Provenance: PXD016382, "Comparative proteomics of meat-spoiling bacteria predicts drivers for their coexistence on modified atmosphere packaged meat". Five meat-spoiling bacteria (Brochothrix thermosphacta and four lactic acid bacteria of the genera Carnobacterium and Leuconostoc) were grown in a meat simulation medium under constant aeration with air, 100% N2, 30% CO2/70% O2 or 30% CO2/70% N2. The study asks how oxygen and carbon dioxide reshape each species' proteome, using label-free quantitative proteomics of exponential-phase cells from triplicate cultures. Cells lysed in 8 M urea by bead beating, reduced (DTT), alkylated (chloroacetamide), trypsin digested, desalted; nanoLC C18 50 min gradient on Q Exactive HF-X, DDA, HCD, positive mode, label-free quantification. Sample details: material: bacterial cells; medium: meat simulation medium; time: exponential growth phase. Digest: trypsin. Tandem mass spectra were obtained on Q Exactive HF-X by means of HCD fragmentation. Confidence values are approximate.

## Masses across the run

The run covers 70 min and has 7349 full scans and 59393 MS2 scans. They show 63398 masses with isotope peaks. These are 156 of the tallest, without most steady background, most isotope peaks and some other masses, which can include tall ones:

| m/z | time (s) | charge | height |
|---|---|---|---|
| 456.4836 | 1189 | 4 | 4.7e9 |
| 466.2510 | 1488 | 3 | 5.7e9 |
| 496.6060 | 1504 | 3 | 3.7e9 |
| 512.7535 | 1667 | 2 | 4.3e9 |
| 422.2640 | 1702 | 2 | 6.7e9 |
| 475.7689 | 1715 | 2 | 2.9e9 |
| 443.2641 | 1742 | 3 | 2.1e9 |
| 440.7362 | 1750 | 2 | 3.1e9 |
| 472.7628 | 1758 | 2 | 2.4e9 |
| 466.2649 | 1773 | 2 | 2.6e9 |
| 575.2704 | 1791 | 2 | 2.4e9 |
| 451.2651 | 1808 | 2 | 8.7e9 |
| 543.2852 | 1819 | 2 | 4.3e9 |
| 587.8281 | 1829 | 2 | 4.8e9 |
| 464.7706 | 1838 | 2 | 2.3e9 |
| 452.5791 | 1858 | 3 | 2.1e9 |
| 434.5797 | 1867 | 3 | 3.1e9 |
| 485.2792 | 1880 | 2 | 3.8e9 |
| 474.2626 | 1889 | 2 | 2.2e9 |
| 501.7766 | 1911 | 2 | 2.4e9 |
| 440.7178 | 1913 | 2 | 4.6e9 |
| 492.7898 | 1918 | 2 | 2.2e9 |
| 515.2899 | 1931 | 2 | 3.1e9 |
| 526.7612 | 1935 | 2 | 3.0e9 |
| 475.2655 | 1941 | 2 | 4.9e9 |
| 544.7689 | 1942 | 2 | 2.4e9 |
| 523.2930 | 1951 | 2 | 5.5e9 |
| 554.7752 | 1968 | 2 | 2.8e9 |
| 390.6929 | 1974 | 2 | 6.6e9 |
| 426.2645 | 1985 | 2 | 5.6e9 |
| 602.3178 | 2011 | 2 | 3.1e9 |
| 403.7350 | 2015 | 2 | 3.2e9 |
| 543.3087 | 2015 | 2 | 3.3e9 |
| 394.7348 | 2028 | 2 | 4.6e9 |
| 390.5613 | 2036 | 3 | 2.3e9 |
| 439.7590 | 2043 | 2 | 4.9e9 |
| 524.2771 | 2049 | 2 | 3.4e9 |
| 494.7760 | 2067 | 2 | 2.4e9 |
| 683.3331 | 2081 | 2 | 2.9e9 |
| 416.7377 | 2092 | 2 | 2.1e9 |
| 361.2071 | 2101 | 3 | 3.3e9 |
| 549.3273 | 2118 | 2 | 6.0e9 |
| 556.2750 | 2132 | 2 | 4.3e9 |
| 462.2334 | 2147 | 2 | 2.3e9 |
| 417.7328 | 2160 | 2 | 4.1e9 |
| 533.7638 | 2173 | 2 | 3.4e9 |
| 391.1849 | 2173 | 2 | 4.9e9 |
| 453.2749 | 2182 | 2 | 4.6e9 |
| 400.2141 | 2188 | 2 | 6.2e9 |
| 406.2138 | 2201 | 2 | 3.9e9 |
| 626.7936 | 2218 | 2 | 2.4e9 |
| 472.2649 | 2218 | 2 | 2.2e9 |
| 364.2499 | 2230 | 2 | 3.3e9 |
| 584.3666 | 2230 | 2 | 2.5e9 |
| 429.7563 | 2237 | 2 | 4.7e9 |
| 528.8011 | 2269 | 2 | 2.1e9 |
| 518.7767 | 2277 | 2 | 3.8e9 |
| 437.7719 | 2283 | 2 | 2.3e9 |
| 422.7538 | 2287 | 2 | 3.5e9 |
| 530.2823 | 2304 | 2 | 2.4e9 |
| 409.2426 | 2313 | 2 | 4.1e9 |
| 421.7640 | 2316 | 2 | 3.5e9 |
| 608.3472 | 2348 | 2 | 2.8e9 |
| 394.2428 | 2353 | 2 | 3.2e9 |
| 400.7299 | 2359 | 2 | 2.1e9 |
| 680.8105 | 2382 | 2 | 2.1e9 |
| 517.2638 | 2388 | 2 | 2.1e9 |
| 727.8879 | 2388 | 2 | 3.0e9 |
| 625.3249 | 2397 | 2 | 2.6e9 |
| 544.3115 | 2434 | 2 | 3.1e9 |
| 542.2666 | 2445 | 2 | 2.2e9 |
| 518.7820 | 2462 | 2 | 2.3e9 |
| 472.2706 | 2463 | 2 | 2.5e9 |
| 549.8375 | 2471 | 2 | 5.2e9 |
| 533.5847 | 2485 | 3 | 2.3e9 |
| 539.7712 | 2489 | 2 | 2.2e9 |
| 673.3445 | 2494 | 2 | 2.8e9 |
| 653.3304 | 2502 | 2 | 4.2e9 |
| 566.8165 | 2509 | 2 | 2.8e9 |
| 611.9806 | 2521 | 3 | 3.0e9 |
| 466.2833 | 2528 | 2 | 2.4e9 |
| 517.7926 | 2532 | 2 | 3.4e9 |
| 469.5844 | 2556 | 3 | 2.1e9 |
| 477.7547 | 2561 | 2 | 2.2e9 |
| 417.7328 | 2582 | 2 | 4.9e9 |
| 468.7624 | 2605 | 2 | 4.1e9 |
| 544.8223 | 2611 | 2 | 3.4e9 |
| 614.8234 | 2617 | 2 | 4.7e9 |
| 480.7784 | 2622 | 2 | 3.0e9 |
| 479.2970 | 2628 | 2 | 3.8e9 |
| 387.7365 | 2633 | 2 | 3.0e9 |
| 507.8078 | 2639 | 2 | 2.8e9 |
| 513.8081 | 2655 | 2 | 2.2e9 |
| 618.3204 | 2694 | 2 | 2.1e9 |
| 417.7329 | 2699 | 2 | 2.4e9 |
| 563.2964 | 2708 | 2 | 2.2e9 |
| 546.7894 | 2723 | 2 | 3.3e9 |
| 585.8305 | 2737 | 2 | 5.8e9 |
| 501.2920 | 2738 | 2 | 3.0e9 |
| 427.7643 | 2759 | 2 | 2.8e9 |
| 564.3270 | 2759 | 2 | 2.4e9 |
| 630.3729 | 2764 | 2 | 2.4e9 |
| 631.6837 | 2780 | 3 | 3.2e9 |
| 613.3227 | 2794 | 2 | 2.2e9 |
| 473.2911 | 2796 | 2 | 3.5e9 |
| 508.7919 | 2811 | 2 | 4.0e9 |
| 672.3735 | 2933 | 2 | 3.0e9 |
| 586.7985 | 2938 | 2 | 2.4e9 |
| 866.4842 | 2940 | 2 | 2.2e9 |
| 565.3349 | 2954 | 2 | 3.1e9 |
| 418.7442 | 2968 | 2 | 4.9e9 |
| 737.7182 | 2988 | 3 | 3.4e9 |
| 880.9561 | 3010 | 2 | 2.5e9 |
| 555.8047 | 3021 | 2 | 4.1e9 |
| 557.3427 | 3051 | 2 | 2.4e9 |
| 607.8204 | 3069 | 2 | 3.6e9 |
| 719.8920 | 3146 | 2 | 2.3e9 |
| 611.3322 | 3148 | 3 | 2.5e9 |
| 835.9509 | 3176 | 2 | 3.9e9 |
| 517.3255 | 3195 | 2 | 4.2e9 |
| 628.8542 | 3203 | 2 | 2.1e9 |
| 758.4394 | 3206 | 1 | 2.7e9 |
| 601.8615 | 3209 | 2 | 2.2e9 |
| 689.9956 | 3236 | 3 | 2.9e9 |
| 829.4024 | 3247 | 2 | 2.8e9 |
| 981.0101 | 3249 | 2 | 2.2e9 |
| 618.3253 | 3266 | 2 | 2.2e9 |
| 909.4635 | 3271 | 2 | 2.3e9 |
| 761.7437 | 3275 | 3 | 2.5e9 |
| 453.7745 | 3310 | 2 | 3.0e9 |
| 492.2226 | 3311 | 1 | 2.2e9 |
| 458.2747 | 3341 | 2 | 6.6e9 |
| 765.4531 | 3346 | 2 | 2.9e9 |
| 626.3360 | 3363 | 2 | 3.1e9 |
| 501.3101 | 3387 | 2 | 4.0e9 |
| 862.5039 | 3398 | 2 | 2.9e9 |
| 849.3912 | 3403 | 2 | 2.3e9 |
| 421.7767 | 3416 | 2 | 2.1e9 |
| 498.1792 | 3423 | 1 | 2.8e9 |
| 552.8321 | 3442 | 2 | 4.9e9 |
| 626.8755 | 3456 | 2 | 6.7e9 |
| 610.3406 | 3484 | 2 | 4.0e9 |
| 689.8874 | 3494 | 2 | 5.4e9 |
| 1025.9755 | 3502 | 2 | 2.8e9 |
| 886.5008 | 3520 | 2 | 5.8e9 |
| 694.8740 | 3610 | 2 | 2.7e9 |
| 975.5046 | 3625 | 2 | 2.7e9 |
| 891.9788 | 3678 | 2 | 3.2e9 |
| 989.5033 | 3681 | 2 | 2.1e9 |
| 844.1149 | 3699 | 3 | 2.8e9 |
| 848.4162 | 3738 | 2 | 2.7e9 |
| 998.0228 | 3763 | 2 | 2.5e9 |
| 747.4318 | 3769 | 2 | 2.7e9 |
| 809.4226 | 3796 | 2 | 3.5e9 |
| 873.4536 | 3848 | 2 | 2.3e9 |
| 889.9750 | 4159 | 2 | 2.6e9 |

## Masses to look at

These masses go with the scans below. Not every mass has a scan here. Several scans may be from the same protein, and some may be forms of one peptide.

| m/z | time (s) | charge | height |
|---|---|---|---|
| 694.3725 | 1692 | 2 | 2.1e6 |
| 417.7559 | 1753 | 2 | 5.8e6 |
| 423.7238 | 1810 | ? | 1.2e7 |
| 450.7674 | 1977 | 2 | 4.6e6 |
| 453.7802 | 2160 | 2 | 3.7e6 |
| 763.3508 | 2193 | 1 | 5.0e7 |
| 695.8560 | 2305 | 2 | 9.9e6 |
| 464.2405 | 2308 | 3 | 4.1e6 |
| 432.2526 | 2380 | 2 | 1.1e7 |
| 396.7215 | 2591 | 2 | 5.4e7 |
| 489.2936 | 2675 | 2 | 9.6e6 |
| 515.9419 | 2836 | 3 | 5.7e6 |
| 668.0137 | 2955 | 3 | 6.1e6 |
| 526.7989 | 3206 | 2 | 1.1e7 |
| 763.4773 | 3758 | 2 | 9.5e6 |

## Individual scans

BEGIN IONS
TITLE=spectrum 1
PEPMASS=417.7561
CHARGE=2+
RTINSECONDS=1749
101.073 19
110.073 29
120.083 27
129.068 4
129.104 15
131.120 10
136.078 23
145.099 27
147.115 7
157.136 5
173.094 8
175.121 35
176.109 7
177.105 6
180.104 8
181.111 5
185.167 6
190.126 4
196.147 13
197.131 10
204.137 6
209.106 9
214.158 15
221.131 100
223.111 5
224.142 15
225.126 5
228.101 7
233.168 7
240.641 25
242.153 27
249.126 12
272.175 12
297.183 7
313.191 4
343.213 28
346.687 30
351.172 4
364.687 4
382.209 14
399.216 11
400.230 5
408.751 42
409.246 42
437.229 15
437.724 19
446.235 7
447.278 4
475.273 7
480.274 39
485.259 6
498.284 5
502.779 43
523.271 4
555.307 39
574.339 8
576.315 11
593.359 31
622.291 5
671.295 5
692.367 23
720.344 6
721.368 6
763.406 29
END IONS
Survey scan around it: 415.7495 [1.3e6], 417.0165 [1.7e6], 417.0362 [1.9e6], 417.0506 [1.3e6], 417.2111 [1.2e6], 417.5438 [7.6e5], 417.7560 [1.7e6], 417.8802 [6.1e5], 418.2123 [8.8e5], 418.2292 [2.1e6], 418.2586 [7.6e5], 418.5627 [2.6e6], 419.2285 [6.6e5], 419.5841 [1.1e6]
Peaks accounted for:
101.073  a1
110.073  imm(H)
175.121  y1
214.158  a2
224.142  b2-H2O
225.126  b2-NH3
240.641  y4^2
242.153  b2
272.175  y2
297.183  y5^2
343.213  y3
408.751  prec-H2O^2
409.246  prec-NH3^2
475.273  b4-NH3
480.274  y4
593.359  y5
Ranking: {"QLIHAPR": 0.99}
Probably co-isolated: TFLQAHGVSHR/3 at m/z 418.23, with b2 249.126, y3 399.216, y4 498.284, y5 555.307, y6 692.367, y7 763.406

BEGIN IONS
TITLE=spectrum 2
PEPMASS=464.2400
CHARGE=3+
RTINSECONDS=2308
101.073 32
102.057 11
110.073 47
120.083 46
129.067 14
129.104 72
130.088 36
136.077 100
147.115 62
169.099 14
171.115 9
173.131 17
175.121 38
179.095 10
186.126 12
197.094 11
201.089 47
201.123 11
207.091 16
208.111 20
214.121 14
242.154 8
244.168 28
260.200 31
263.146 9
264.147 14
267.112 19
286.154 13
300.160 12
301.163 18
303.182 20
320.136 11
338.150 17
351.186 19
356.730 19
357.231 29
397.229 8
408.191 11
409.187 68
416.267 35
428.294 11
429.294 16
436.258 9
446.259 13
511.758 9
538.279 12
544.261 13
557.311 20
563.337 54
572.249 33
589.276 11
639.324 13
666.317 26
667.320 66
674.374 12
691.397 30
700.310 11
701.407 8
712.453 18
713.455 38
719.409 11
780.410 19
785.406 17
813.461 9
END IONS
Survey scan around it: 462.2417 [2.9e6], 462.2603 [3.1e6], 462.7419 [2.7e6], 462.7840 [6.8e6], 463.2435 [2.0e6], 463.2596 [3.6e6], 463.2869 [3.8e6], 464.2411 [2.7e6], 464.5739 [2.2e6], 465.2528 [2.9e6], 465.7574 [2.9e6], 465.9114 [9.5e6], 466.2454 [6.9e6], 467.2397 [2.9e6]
Peaks accounted for:
101.073  imm(Q)
102.057  imm(E)
110.073  imm(H)
120.083  imm(F)
136.077  imm(Y)
175.121  y1
267.112  b2
286.154  y2-NH3
303.182  y2
320.136  b3-H2O
338.150  b3
409.187  b4
416.267  y3
544.261  a5
563.337  y4
572.249  b5
674.374  y5-NH3
691.397  y5
700.310  b6
Ranking: {"HEAAYQQFIQR": 0.99}

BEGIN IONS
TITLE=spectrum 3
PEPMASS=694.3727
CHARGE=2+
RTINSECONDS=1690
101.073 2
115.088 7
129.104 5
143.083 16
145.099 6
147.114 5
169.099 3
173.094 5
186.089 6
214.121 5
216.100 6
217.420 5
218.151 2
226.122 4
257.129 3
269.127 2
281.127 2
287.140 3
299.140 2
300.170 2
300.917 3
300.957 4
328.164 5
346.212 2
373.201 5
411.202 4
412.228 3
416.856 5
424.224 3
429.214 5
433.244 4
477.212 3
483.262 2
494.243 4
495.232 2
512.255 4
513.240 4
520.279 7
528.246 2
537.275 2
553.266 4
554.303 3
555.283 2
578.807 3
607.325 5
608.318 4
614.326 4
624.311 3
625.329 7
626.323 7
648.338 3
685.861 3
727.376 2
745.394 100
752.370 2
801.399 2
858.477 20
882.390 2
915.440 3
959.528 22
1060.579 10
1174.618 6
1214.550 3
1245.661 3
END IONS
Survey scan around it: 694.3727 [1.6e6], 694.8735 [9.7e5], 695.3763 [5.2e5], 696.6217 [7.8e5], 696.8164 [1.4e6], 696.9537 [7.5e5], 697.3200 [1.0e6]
Peaks accounted for:
101.073  imm(Q)
115.088  a2
129.104  y1-H2O
143.083  b2
147.114  y1
186.089  internal-AN
214.121  b3
216.100  internal-NT
218.151  y2
226.122  internal-PQ
257.129  internal-AAN
269.127  internal-ANT-H2O
287.140  internal-ANT
300.170  a4
328.164  b4
346.212  y4
373.201  y8^2
411.202  b5-H2O
429.214  b5
433.244  y5
512.255  b6-H2O
513.240  b6-NH3
520.279  y6
528.246  internal-PQSSGA
578.807  y12-H2O^2
614.326  y13-H2O^2
625.329  b7-H2O
626.323  b7-NH3
648.338  y7
685.861  prec-NH3^2
727.376  y8-H2O
745.394  y8
858.477  y9
959.528  y10
1060.579  y11
1174.618  y12
1245.661  y13
Ranking: {"AAANTTLPQSSGAAK": 0.75}

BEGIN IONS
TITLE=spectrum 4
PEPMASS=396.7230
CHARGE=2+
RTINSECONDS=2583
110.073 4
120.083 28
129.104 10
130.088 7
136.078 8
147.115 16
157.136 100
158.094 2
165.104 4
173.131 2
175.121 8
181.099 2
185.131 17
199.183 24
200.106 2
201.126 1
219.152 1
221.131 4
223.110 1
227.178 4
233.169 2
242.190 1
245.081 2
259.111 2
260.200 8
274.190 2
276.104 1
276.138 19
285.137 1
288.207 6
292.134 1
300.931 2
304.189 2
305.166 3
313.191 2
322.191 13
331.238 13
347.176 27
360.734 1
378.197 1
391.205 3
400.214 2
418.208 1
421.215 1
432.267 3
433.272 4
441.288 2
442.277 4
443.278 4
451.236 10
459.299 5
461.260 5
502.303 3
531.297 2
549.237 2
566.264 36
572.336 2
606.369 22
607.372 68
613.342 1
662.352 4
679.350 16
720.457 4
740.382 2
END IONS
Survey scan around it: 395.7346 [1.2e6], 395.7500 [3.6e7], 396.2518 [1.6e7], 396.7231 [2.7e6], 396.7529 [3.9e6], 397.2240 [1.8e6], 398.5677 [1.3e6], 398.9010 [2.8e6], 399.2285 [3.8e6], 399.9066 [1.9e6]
Peaks accounted for: none
Ranking: unassigned

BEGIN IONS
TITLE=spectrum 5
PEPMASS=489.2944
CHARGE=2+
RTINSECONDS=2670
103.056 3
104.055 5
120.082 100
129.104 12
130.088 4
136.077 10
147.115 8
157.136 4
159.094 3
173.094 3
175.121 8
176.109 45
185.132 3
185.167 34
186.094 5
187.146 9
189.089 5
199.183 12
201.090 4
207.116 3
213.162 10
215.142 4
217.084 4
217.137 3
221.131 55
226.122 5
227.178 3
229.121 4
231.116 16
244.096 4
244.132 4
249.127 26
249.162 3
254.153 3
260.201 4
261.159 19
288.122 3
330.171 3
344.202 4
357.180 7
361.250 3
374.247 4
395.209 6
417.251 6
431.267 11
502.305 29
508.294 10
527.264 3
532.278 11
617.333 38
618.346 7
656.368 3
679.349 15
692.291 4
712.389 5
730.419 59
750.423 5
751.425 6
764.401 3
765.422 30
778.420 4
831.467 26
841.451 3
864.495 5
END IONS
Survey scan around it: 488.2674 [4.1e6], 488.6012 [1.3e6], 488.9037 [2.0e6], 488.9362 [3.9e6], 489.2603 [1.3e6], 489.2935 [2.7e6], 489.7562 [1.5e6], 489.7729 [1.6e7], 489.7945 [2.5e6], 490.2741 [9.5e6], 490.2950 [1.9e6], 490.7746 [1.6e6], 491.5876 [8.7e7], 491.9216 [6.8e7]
Peaks accounted for:
120.082  imm(F)
129.104  y1-H2O
130.088  y1-NH3
147.115  y1
185.167  a2
213.162  b2
260.201  y2
361.250  y3
617.333  b5
618.346  y5
765.422  y6
831.467  b7
864.495  y7
Ranking: {"LVFEQTLK": 0.75}

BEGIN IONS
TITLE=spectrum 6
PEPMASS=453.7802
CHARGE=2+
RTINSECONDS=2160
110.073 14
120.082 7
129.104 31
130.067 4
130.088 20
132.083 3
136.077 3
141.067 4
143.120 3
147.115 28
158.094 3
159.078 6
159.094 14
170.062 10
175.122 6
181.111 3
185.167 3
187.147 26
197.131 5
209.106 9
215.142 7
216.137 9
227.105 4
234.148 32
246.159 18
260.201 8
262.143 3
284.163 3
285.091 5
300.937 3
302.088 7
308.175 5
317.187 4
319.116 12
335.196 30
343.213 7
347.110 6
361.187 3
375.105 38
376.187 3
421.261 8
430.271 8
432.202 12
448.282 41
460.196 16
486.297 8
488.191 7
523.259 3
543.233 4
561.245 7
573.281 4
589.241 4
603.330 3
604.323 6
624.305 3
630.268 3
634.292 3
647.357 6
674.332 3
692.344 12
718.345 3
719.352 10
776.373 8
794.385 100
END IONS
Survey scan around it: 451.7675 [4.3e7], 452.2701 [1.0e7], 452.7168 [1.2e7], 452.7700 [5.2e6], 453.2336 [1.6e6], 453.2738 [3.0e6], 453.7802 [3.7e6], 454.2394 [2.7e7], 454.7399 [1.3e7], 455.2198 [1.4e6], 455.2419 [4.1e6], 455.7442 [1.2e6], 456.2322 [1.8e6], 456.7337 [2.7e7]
Peaks accounted for:
110.073  imm(H)
129.104  y1-H2O
130.088  y1-NH3
147.115  y1
181.111  a2
209.106  b2
260.201  y2
308.175  b3
421.261  b4
486.297  y4
647.357  b6
Ranking: {"HAVIPEIK": 0.99}

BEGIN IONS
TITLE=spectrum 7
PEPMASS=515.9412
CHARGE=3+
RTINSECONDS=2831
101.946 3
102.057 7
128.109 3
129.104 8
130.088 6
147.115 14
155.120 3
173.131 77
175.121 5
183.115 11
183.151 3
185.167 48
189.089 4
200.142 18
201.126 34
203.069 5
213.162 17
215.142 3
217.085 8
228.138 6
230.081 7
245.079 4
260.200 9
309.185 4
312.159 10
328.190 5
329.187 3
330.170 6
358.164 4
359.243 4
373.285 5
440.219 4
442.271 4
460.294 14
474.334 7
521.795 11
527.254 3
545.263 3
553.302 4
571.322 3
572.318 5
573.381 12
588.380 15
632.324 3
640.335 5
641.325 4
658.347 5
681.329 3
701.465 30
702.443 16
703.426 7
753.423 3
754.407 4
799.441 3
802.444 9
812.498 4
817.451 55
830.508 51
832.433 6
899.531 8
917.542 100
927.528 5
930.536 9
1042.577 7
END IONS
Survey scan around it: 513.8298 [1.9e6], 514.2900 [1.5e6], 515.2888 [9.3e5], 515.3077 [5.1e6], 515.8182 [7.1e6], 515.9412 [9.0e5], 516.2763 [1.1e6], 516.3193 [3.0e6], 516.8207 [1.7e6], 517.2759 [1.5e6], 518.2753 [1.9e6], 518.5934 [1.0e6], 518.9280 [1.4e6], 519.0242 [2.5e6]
Peaks accounted for:
129.104  y1-H2O
130.088  y1-NH3
147.115  y1
173.131  a2
183.115  b2-H2O
201.126  b2
521.795  y9^2
572.318  y10^2
632.324  y5
1042.577  y9
Ranking: {"SISDTPLSLHFSNK": 0.90}
Probably co-isolated: ISELNTLIK/2 at m/z 515.81, with y2 260.200, b3 330.170, y3 373.285, y4 474.334, y5 588.380, b6 658.347, y6 701.465, y7 830.508, y8 917.542

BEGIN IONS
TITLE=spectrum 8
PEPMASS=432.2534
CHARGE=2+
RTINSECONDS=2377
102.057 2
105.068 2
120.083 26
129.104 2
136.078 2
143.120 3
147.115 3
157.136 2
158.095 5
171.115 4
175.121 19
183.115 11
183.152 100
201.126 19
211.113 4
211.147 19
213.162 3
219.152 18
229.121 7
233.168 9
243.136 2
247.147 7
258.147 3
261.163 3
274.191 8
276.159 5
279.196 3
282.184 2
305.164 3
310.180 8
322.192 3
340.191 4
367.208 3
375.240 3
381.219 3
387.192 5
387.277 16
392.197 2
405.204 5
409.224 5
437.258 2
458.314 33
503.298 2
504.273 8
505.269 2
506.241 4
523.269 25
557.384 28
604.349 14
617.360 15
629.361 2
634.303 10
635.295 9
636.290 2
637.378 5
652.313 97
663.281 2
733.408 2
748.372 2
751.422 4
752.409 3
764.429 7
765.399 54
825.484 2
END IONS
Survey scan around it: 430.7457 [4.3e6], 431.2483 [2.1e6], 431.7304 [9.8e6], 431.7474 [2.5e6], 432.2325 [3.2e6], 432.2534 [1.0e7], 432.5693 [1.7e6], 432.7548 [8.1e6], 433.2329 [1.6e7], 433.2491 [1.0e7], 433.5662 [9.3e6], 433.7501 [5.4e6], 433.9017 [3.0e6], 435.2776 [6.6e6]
Peaks accounted for:
102.057  imm(E)
120.083  imm(F)
129.104  y1-H2O
147.115  y1
219.152  a2
247.147  b2
258.147  y2-H2O
276.159  y2
387.192  y3-H2O
405.204  y3
504.273  y4
617.360  y5
764.429  y6
Ranking: {"VFIVEEK": 0.90}

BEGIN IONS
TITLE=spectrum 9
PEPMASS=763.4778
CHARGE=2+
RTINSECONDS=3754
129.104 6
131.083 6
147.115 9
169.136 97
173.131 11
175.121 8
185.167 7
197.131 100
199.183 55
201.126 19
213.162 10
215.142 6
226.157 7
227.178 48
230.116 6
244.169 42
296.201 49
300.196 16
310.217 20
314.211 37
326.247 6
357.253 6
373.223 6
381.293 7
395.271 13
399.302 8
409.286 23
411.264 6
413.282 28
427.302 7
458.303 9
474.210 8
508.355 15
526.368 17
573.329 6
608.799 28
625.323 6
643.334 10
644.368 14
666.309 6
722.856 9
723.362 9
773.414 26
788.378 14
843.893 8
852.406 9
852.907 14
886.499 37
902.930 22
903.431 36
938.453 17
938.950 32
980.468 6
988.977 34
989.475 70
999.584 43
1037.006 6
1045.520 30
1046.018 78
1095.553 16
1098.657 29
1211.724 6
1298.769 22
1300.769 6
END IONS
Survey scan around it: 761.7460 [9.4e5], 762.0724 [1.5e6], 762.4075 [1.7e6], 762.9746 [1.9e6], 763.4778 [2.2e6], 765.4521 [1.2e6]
Peaks accounted for:
129.104  y1-H2O
147.115  y1
199.183  a2
226.157  y2-H2O
227.178  b2
244.169  y2
296.201  b3-H2O
300.196  internal-SIV
314.211  b3
326.247  internal-IVI
357.253  y3
399.302  a4
409.286  b4-H2O
413.282  internal-LSIV
427.302  b4
458.303  y4
508.355  b5-H2O
526.368  b5
573.329  y5
644.368  y6
773.414  y7
886.499  y8
999.584  y9
1098.657  y10
1298.769  y12
Ranking: {"ILSIVILEADTLPK isolated at M+1": 0.99}

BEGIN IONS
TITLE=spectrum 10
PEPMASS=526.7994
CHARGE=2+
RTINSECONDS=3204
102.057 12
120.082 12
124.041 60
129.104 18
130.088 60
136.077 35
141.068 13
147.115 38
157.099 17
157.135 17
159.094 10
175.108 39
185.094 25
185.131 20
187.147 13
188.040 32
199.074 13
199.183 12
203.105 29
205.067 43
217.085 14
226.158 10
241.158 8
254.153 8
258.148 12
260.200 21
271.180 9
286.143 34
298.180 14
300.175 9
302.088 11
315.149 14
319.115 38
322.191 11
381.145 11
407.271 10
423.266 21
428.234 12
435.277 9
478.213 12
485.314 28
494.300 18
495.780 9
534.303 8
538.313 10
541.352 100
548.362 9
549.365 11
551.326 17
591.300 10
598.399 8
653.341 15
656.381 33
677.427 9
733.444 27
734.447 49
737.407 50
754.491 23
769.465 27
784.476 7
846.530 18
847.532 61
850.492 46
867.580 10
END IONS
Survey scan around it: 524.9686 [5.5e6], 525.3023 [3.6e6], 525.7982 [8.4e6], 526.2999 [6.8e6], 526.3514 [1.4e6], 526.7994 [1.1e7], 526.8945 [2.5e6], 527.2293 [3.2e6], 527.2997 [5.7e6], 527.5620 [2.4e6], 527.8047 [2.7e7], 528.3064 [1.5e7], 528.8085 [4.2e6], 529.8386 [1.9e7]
Peaks accounted for:
129.104  y1-H2O
130.088  y1-NH3
136.077  imm(Y)
147.115  y1
159.094  imm(W)
175.108  a2
185.094  b2-H2O
203.105  b2
260.200  y2
298.180  b3-H2O
423.266  y3
428.234  internal-LWQ
478.213  internal-WQY
534.303  y4-NH3
551.326  y4
591.300  internal-LWQY
737.407  y5
850.492  y6
Ranking: {"TTLWQYIK": 0.99}
Probably co-isolated: GM[+15.9949]LGQLLFR/2 at m/z 525.80, with b2 205.067, y2 322.191, y3 435.277, y4 548.362, y6 733.444, y7 846.530

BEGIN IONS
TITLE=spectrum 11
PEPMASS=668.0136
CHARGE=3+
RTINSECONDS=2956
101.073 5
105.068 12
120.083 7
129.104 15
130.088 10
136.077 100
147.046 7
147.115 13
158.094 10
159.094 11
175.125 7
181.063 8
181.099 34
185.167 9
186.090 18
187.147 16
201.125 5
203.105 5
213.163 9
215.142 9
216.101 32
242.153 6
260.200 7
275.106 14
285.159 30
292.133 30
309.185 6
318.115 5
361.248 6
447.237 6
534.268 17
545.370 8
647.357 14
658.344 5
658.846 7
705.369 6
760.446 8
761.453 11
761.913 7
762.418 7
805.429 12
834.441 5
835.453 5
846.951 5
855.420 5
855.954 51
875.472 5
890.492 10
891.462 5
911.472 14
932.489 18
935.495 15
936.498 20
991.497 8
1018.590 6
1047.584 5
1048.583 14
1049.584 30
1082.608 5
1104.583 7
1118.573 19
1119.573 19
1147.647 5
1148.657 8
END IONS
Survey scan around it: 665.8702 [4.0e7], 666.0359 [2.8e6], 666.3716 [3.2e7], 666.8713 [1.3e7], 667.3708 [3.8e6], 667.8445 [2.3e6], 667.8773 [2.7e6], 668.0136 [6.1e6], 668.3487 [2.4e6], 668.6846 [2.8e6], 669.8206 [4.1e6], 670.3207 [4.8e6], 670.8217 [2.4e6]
Peaks accounted for:
101.073  imm(Q)
120.083  imm(F)
129.104  y1-H2O
130.088  y1-NH3
136.077  imm(Y)
147.115  y1
260.200  y2
275.106  b2-NH3
292.133  b2
361.248  y3
545.370  y5
705.369  y12^2
761.453  y7
761.913  y13^2
762.418  y13^2 M+1
805.429  y14^2
846.951  y15-H2O^2
855.954  y15^2
890.492  y8
911.472  y16-NH3^2
1018.590  y9
Ranking: {"YQTSLDFEKETDLATIK": 0.99}
Probably co-isolated: SQWGDLLSGQSR/2 at m/z 667.34, with b2 216.101, y4 447.237, y5 534.268, y6 647.357, y8 875.472, y9 932.489, y10 1118.573

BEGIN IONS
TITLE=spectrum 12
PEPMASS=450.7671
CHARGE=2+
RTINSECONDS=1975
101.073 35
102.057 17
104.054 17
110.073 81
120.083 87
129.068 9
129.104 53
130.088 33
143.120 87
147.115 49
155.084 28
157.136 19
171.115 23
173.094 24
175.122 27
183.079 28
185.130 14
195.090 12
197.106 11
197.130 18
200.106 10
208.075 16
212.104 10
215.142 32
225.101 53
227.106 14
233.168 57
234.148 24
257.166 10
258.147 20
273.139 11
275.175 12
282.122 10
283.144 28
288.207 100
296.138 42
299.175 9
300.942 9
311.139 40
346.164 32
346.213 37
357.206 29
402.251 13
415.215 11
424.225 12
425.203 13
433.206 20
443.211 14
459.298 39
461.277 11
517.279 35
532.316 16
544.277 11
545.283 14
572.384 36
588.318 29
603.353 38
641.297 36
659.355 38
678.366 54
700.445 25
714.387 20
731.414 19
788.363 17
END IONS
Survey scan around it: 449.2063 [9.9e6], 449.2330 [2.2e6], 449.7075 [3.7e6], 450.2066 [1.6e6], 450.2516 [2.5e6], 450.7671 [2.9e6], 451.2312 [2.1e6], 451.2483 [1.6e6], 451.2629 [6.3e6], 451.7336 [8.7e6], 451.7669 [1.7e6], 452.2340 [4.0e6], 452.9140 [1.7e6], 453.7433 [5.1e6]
Peaks accounted for:
101.073  imm(Q)
102.057  a1
129.104  y1-H2O
130.088  y1-NH3
147.115  y1
173.094  a2
183.079  b2-H2O
200.106  internal-AGA
257.166  y2-H2O
258.147  y2-NH3
275.175  y2
311.139  b4-H2O
346.213  y3
424.225  b5-H2O
459.298  y4
572.384  y5
700.445  y7
Ranking: {"EAGALLAQK": 0.99}
Probably co-isolated: GLQAANISK/2 at m/z 451.26, with b2 171.115, y2 234.148, b3 299.175, y4 461.277, y5 532.316, y6 603.353, y7 731.414

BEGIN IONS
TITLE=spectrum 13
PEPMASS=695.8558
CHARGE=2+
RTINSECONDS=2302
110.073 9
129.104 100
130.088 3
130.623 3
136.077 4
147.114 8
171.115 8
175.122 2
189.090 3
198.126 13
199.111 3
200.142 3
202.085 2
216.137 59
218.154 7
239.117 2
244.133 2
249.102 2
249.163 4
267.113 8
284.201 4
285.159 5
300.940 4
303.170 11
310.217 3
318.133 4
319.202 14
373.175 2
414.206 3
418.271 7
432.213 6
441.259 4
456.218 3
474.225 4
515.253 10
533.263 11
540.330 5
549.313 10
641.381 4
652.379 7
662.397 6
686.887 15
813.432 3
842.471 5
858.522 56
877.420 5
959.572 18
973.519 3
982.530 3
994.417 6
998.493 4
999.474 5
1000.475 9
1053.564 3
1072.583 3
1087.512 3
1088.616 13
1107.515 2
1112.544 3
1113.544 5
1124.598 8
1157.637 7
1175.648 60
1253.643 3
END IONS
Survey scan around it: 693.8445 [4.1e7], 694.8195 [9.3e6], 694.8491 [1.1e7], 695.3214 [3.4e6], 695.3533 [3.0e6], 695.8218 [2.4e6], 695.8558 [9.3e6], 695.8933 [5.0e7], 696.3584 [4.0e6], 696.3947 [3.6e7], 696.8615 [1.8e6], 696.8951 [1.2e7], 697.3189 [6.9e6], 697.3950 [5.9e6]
Peaks accounted for:
110.073  imm(H)
136.077  imm(Y)
175.122  y1
239.117  a2
249.102  b2-H2O
267.113  b2
982.530  y7
1053.564  y8
1124.598  y9
1253.643  y10
Ranking: {"HEAAYQQFIQR": 0.90}
Probably co-isolated: SKSETPVIMVTAK/2 at m/z 695.90, with y1 147.114, b2 216.137, y2 218.154, b3 303.170, y3 319.202, y4 418.271, b4 432.213, b5 533.263, y5 549.313, y6 662.397, b8 842.471, y8 858.522, y9 959.572, b9 973.519, b10 1072.583, y10 1088.616, y11 1175.648

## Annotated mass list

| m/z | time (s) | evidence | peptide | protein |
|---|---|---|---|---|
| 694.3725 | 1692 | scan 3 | AAANTTLPQSSGAAK (uncertain) | - |
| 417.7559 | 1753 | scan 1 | QLIHAPR | recF |
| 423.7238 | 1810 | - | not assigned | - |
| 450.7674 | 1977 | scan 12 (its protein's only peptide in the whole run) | EAGALLAQK | Chloride channel protein (A0A9Q3SYC3) (rests on one peptide) |
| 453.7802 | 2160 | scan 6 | HAVIPEIK | a variant or close relative of GNAT family N-acetyltransferase (A0AB35FYE8) |
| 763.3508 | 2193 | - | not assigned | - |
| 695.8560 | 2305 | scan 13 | HEAAYQQFIQR | GNAT family N-acetyltransferase (A0AB35FYE8) |
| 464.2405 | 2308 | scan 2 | HEAAYQQFIQR | GNAT family N-acetyltransferase (A0AB35FYE8) |
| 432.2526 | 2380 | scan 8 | VFIVEEK | GNAT family N-acetyltransferase (A0AB35FYE8) |
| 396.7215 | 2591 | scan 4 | not assigned | - |
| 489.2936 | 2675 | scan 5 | LVFEQTLK (uncertain) | recF, if the peptide is right |
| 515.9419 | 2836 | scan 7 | SISDTPLSLHFSNK | recF |
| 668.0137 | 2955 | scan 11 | YQTSLDFEKETDLATIK | recF |
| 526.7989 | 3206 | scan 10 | TTLWQYIK | GNAT family N-acetyltransferase (A0AB35FYE8) |
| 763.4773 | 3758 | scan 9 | ILSIVILEADTLPK isolated at M+1 | GNAT family N-acetyltransferase (A0AB35FYE8) |

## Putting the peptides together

- Scans 1, 7 and 11: 3 peptides of DNA replication and repair protein RecF (recF, A0A9Q3SX82). These scans cover residues 77-90, 225-241 and 353-359 of its 375 residues. Scan 5 may belong here too.
- Scans 2, 6, 8, 9, 10 and 13: 5 peptides of GNAT family N-acetyltransferase (KII88_03975, A0AB35FYE8) or of its close relatives.